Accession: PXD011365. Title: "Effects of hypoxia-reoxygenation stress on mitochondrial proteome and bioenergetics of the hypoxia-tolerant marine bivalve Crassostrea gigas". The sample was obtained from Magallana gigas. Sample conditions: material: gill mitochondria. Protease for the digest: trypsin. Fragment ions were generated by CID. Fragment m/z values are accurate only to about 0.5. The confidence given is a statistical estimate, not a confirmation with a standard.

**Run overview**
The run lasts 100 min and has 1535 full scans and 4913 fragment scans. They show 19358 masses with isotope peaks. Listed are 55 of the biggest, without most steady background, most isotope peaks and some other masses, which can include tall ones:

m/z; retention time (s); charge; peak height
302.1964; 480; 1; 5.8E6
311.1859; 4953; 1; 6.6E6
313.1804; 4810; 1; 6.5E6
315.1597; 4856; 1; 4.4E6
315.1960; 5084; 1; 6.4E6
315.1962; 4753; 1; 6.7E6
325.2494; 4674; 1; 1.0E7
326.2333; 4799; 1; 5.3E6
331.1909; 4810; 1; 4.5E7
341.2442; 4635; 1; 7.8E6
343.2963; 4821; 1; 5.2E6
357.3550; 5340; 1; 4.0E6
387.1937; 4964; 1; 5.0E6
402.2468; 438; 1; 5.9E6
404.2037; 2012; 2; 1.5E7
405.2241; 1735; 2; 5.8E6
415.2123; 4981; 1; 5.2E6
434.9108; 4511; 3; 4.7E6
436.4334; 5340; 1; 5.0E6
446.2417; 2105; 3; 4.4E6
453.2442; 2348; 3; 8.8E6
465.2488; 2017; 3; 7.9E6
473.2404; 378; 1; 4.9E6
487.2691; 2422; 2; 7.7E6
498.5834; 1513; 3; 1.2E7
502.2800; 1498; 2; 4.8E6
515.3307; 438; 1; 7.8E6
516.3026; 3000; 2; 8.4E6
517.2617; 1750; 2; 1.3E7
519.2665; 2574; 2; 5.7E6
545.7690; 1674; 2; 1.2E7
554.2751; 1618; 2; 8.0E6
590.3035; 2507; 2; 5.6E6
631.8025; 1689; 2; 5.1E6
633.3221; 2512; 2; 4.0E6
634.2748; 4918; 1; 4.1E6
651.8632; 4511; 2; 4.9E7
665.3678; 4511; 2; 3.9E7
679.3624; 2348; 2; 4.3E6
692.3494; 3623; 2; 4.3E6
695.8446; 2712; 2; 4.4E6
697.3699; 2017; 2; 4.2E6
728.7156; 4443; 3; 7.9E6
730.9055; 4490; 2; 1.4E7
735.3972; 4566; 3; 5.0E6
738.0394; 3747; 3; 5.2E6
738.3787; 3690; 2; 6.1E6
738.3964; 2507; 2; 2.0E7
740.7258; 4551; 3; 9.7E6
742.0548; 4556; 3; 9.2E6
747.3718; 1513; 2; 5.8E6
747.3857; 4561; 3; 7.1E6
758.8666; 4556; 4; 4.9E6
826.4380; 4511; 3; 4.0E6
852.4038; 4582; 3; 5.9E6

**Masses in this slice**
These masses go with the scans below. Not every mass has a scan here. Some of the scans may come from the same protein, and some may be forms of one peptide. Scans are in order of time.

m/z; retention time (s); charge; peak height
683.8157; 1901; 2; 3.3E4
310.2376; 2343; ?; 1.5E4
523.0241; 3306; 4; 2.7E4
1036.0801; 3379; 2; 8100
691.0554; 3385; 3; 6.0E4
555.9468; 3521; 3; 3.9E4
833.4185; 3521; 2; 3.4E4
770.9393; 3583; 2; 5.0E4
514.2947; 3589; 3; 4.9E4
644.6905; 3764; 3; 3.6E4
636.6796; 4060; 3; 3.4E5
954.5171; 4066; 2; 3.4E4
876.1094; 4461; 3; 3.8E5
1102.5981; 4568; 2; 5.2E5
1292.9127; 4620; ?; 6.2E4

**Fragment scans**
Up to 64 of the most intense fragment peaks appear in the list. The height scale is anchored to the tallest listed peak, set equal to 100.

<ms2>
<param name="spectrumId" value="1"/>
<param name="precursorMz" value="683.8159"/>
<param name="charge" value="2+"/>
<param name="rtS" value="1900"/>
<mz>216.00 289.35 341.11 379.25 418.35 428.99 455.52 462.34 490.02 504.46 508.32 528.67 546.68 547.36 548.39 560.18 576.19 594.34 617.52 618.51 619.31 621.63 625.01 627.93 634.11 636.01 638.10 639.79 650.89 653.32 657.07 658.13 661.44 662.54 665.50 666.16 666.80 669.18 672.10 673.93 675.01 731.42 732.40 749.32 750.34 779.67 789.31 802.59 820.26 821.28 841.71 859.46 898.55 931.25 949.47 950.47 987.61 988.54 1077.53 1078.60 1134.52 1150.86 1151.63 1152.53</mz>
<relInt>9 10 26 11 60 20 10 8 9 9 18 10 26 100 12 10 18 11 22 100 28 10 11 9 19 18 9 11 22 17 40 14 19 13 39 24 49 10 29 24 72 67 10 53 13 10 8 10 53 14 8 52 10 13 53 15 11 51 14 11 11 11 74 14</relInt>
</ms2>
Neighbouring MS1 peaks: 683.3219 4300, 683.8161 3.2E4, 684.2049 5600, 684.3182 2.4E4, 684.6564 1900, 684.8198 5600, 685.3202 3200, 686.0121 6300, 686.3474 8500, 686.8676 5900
ID: unassigned

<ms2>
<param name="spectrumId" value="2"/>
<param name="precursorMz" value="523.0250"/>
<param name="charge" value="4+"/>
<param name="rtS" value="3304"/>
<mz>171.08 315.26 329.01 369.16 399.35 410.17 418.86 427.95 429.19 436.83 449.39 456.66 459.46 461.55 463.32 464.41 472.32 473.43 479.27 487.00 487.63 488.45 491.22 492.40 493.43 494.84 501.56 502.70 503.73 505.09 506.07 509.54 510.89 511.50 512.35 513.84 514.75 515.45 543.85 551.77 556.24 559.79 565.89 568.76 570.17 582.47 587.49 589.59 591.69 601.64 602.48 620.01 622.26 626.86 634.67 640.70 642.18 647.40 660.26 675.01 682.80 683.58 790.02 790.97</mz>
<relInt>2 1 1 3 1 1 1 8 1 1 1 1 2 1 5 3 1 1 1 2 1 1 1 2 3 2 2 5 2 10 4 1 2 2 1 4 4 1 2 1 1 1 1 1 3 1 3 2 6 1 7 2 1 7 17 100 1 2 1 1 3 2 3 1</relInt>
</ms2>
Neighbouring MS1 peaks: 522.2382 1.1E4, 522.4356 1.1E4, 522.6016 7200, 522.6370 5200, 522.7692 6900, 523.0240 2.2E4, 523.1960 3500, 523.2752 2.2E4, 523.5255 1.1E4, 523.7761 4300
ID: no confident match

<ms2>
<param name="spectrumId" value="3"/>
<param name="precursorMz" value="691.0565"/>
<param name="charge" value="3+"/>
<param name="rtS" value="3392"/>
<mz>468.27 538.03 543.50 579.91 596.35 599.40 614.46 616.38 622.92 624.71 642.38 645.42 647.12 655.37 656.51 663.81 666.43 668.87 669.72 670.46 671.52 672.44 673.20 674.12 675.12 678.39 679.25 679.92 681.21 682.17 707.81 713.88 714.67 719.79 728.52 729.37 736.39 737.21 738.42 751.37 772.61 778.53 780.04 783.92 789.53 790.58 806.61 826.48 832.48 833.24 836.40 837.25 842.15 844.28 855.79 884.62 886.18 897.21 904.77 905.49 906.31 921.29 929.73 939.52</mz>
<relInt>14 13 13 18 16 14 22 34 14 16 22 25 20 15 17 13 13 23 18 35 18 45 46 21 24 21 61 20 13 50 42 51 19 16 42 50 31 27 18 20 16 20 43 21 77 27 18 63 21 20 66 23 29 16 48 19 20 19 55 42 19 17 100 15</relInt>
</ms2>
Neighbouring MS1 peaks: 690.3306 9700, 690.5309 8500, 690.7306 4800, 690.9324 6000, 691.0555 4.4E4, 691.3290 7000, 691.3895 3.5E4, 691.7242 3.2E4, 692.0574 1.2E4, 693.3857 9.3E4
ID: NVSVITGSKDLQNVNITLR
Conf.: secure, 99%
Fragment assignments: 596.35 -> b6-H2O+; 616.38 -> y5+; 679.25 -> b13++; 728.52 -> b14++; 729.37 -> y13++; 780.04 -> y14++; 836.40 -> y15++; 842.15 -> b16++; 886.18 -> y16++; 929.73 -> y17++

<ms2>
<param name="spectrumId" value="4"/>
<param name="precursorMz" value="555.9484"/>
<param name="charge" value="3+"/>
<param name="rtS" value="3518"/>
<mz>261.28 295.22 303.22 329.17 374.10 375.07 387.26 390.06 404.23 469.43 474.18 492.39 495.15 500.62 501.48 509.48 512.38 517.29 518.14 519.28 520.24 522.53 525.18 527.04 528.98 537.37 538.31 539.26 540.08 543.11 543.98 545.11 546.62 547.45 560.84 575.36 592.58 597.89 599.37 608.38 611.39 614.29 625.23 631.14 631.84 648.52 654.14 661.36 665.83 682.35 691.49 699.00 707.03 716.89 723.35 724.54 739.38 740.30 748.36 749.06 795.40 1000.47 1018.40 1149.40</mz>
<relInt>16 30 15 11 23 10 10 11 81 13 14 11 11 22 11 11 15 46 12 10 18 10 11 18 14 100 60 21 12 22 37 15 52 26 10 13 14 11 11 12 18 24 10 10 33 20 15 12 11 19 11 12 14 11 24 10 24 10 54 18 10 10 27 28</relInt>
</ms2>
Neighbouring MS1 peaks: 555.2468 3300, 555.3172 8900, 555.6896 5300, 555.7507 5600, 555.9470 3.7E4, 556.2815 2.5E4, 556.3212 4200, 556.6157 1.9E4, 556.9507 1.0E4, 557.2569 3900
ID: AVVAQFDASEMITQR
Conf.: secure, 99%
Fragment assignments: 303.22 -> y2+; 404.23 -> y3+; 469.43 -> b5+; 517.29 -> y4+; 518.14 -> y4+ 13C; 575.36 -> b11++; 599.37 -> y10++ or b6-NH3+; 631.84 -> b12++; 648.52 -> y5+; 682.35 -> b13++; 699.00 -> y12++; 748.36 -> y13++; 1018.40 -> b10+; 1149.40 -> b11+

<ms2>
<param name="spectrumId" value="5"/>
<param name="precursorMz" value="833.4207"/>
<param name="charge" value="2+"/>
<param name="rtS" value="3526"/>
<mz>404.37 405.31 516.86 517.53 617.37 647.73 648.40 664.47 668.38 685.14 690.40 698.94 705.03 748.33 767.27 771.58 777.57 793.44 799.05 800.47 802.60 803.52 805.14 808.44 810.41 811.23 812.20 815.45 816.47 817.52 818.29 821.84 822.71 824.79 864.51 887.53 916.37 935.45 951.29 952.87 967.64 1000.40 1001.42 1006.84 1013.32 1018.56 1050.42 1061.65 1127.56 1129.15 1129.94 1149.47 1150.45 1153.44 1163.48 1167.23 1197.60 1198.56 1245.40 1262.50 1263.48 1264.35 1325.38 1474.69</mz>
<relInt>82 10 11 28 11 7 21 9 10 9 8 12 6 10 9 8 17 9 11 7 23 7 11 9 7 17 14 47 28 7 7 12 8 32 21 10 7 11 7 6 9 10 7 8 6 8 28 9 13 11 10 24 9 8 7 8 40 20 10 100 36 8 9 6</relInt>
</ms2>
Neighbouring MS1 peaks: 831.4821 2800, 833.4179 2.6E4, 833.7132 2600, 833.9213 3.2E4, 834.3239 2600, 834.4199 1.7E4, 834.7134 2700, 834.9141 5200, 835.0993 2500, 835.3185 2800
The same neutral mass as scan 4, in a different charge state and at about the same time. Recurring here: that scan's b10+, b11+, y3+, y4+, y5+, y12++ and y13++.
ID: AVVAQFDASEMITQR
Conf.: secure, 99%
Fragment assignments: 404.37 -> y3+; 405.31 -> y3+ 13C; 517.53 -> y4+; 648.40 -> y5+; 698.94 -> y12++; 748.33 -> y13++; 777.57 -> y6+; 802.60 -> b8+; 803.52 -> b8+ 13C; 824.79 -> precursor-H2O++; 864.51 -> y7+; 935.45 -> y8+; 1000.40 -> b10-H2O+; 1018.56 -> b10+; 1050.42 -> y9+; 1149.47 -> b11+; 1150.45 -> b11+ 13C; 1197.60 -> y10+; 1198.56 -> y10+ 13C; 1262.50 -> b12+; 1263.48 -> b12+ 13C; 1474.69 -> b14-NH3+

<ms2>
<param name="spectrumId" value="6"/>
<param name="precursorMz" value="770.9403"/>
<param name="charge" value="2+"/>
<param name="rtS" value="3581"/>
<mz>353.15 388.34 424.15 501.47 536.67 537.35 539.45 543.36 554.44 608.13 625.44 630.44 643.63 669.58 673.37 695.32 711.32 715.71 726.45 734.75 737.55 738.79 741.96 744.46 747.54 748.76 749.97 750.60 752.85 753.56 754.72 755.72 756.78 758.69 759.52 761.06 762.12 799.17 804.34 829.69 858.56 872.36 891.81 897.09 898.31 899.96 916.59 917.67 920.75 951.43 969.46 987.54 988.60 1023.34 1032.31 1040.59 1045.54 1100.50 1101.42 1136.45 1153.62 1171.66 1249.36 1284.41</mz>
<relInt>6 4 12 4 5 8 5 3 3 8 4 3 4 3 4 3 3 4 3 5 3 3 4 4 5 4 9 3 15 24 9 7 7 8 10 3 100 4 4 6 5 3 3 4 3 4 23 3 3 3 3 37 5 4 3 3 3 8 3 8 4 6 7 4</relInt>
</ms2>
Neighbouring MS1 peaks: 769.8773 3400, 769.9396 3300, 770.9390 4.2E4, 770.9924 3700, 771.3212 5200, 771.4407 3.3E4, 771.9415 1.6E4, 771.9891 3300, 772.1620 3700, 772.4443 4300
ID: QQLAIASAQELLQK
Conf.: secure, 99%
Fragment assignments: 353.15 -> b3-NH3+; 388.34 -> y3+; 424.15 -> b4-NH3+; 501.47 -> y4+; 537.35 -> b5-NH3+; 554.44 -> b5+; 625.44 -> b6+; 630.44 -> y5+; 695.32 -> b7-NH3+; 758.69 -> y6+; 762.12 -> precursor-H2O++; 916.59 -> y8+; 917.67 -> y8+ 13C; 987.54 -> y9+; 988.60 -> y9+ 13C; 1040.59 -> b10+; 1100.50 -> y10+; 1101.42 -> y10+ 13C; 1171.66 -> y11+

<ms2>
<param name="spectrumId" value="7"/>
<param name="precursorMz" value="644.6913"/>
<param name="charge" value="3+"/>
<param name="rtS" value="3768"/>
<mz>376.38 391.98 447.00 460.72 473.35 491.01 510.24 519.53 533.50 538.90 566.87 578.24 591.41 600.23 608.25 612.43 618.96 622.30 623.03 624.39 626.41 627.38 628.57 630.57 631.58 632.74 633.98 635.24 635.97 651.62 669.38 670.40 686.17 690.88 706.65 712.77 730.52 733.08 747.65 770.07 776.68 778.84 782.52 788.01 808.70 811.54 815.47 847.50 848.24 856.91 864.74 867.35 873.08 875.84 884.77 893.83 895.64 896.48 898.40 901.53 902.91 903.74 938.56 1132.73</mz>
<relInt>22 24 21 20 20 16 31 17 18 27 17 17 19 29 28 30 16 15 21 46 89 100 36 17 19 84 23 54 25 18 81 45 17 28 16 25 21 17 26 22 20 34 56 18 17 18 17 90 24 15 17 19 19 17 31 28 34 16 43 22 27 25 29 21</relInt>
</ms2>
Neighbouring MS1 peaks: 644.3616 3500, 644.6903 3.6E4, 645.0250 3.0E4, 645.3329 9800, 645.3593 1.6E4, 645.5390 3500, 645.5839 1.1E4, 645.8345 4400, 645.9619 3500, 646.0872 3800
ID: HTSLLEADAVLLGHVTQK
Conf.: secure, 99%
Fragment assignments: 376.38 -> y3+; 391.98 -> y7++; 519.53 -> b10++; 533.50 -> y10++; 566.87 -> b11-H2O++; 612.43 -> y5+; 626.41 -> y12++; 632.74 -> b12++; 669.38 -> y6+; 670.40 -> y6+ 13C; 690.88 -> y13++; 747.65 -> y14++; 778.84 -> b15++; 782.52 -> y7+; 847.50 -> y16++; 884.77 -> b17-H2O++; 893.83 -> b17++; 895.64 -> y8+; 896.48 -> y8+ 13C; 898.40 -> y17++; 938.56 -> b9+

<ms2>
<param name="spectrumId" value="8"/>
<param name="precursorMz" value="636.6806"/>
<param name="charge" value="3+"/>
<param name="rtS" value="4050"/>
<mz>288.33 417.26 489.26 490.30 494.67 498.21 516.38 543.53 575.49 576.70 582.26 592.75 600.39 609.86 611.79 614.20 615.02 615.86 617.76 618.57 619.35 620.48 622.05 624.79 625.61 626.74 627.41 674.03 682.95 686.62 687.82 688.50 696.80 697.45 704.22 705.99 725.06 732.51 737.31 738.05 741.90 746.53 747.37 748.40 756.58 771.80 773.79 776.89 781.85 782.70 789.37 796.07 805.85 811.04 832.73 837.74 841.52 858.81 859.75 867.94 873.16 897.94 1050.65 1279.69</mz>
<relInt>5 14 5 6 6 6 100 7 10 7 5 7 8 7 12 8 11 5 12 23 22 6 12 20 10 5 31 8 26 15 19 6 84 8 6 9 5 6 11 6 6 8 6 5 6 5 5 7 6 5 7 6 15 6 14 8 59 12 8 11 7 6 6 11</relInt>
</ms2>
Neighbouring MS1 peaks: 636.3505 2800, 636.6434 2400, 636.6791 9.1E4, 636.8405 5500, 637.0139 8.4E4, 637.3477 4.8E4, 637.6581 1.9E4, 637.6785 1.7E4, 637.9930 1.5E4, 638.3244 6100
ID: LIAEAFKNYGDGIVELR
Conf.: secure, 99%
Fragment assignments: 288.33 -> y2+; 417.26 -> y3+; 516.38 -> y4+; 611.79 -> b11++; 627.41 -> b6-H2O+; 686.62 -> y6+; 687.82 -> b13-H2O++; 696.80 -> b13++; 705.99 -> y12++; 732.51 -> y13-H2O++; 746.53 -> b14++; 805.85 -> y14++; 811.04 -> b15++; 841.52 -> y15++; 867.94 -> b16++; 897.94 -> y16++; 1050.65 -> b9+; 1279.69 -> b12+

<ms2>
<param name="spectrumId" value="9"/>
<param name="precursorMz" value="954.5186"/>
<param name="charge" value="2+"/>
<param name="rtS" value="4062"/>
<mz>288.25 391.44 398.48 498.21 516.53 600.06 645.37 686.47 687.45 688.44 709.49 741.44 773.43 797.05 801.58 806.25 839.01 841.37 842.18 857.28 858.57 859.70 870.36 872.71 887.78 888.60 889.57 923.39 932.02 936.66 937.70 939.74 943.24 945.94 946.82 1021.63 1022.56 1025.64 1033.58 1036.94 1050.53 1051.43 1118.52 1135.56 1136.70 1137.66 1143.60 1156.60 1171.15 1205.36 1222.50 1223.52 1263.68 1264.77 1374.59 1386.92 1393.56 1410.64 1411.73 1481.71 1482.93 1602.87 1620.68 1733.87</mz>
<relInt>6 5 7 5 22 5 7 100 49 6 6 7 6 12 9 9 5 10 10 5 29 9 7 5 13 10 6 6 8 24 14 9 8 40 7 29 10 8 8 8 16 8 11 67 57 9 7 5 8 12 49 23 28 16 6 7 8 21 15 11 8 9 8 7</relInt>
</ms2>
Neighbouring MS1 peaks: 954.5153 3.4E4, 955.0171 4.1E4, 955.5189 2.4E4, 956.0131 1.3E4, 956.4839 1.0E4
The same neutral mass as scan 8, at another charge and at about the same time. Shared peaks include that scan's b9+, y2+, y4+, y6+ and y14++.
ID: LIAEAFKNYGDGIVELR
Conf.: secure, 99%
Fragment assignments: 288.25 -> y2+; 498.21 -> b5+; 516.53 -> y4+; 645.37 -> b6+; 686.47 -> y6+; 687.45 -> y6+ 13C; 741.44 -> y13++; 773.43 -> b7+; 797.05 -> y14-H2O++; 801.58 -> y7+; 806.25 -> y14++; 841.37 -> y8-NH3+ or y15++; 858.57 -> y8+; 859.70 -> y8+ 13C; 870.36 -> b8-NH3+; 945.94 -> precursor-H2O++; 1021.63 -> y9+; 1022.56 -> y9+ 13C; 1033.58 -> b9-NH3+; 1050.53 -> b9+; 1051.43 -> b9+ 13C; 1118.52 -> y10-NH3+; 1135.56 -> y10+; 1136.70 -> y10+ 13C; 1222.50 -> b11+; 1223.52 -> b11+ 13C; 1263.68 -> y11+; 1264.77 -> y11+ 13C; 1374.59 -> b13-H2O+; 1410.64 -> y12+; 1411.73 -> y12+ 13C; 1481.71 -> y13+; 1602.87 -> b15-H2O+; 1620.68 -> b15+; 1733.87 -> b16+

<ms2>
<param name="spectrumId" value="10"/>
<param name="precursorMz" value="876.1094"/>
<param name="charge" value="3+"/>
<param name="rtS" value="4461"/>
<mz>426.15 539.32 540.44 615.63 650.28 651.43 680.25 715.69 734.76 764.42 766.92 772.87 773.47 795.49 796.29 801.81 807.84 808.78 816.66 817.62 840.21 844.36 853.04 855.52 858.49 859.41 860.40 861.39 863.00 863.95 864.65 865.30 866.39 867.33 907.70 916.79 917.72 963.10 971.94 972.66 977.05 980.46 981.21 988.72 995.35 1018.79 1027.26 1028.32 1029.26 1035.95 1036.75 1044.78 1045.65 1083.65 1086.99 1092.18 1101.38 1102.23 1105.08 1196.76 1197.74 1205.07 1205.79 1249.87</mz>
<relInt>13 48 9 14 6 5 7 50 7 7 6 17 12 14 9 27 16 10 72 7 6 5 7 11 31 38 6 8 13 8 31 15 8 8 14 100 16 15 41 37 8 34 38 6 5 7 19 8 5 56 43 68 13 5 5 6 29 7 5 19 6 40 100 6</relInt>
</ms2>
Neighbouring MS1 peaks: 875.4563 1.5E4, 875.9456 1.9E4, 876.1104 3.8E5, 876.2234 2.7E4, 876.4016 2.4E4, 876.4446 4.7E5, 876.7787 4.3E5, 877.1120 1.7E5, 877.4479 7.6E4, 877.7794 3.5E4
ID: (pyro)-QISNLQQSISDAEQRGENALKDAK
Conf.: secure, 99%
Fragment assignments: 426.15 -> b4+; 539.32 -> b5+; 540.44 -> b5+ 13C; 615.63 -> y11++; 650.28 -> b6-NH3+; 715.69 -> y13++; 772.87 -> y14++; 795.49 -> b7+; 796.29 -> b7+ 13C; 816.66 -> y15++; 861.39 -> b16-NH3++ or b16-H2O++; 865.30 -> b8-NH3+; 866.39 -> b8-NH3+ 13C; 907.70 -> y17-H2O++; 916.79 -> y17++; 980.46 -> y18++; 995.35 -> b9+; 1027.26 -> b19++; 1044.78 -> y19++; 1092.18 -> y20-H2O++; 1101.38 -> y20++ or y10+; 1205.07 -> b22++

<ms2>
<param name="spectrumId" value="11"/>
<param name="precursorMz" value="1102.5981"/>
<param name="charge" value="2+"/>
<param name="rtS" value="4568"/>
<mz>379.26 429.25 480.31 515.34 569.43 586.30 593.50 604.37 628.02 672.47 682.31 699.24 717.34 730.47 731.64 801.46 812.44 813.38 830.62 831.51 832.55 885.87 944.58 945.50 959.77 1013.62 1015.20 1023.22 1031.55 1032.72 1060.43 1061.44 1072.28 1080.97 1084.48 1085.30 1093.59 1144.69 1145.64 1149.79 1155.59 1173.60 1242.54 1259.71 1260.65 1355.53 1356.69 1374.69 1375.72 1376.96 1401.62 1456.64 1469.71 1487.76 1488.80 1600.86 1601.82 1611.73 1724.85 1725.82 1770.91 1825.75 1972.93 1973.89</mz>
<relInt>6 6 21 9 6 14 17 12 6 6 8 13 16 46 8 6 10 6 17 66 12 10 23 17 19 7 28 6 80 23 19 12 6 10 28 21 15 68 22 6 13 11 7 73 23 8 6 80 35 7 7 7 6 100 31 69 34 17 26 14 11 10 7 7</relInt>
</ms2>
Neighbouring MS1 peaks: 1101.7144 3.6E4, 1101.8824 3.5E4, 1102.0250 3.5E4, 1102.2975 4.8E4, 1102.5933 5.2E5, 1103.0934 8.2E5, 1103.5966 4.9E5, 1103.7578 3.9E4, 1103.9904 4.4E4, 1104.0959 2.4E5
ID: ASQFGIILDDISLTHLTFGR
Conf.: probable, 90%
Fragment assignments: 379.26 -> y3+; 480.31 -> y4+; 586.30 -> b6-H2O+; 593.50 -> y5+; 604.37 -> b6+; 699.24 -> b7-H2O+; 717.34 -> b7+; 730.47 -> y6+; 731.64 -> y6+ 13C; 812.44 -> b8-H2O+; 830.62 -> b8+; 831.51 -> y7+; 832.55 -> y7+ 13C; 885.87 -> y16++; 944.58 -> y8+; 945.50 -> b9+; 959.77 -> y17++; 1013.62 -> y9-H2O+; 1031.55 -> y9+; 1032.72 -> y9+ 13C; 1060.43 -> b10+; 1061.44 -> b10+ 13C; 1093.59 -> precursor-H2O++; 1144.69 -> y10+; 1145.64 -> y10+ 13C; 1155.59 -> b11-H2O+; 1173.60 -> b11+; 1242.54 -> b12-H2O+; 1259.71 -> y11+; 1260.65 -> b12+; 1374.69 -> y12+; 1375.72 -> y12+ 13C; 1456.64 -> b14-H2O+; 1469.71 -> y13-H2O+; 1487.76 -> y13+; 1488.80 -> y13+ 13C; 1600.86 -> y14+; 1601.82 -> y14+ 13C; 1611.73 -> b15+; 1724.85 -> b16+; 1725.82 -> b16+ 13C; 1770.91 -> y16+; 1972.93 -> b18+; 1973.89 -> b18+ 13C

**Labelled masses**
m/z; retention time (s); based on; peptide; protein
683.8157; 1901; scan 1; not assigned; -
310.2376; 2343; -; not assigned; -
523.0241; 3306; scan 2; not assigned; -
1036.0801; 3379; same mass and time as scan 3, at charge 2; NVSVITGSKDLQNVNITLR; Prohibitin (A0A8W8L3N4)
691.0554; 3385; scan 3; NVSVITGSKDLQNVNITLR; Prohibitin (A0A8W8L3N4)
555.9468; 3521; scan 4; AVVAQFDASEMITQR; Prohibitin (A0A8W8L3N4)
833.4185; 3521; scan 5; AVVAQFDASEMITQR; Prohibitin (A0A8W8L3N4)
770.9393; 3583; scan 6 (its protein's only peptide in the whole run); QQLAIASAQELLQK; Mitochondrial import inner membrane translocase subunit (K1RCL2) (rests on one peptide)
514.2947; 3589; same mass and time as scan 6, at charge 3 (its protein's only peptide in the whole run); QQLAIASAQELLQK; Mitochondrial import inner membrane translocase subunit (K1RCL2) (rests on one peptide)
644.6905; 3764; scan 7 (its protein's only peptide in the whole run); HTSLLEADAVLLGHVTQK; 28S ribosomal protein S28, mitochondrial (A0A8W8NEB6) (rests on one peptide)
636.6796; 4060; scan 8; LIAEAFKNYGDGIVELR; Prohibitin (A0A8W8L3N4)
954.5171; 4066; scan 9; LIAEAFKNYGDGIVELR; Prohibitin (A0A8W8L3N4)
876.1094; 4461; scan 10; (pyro)-QISNLQQSISDAEQRGENALKDAK; KRT1 of Homo sapiens (or a close relative), a contaminant
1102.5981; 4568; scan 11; ASQFGIILDDISLTHLTFGR; Prohibitin (A0A8W8L3N4)
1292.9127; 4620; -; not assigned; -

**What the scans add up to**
- Scans 3, 4, 5, 8, 9 and 11: 4 peptides of Prohibitin (A0A8W8L3N4, Magallana gigas). These scans cover residues 74-92, 128-142, 157-176 and 222-238 of its 271 residues.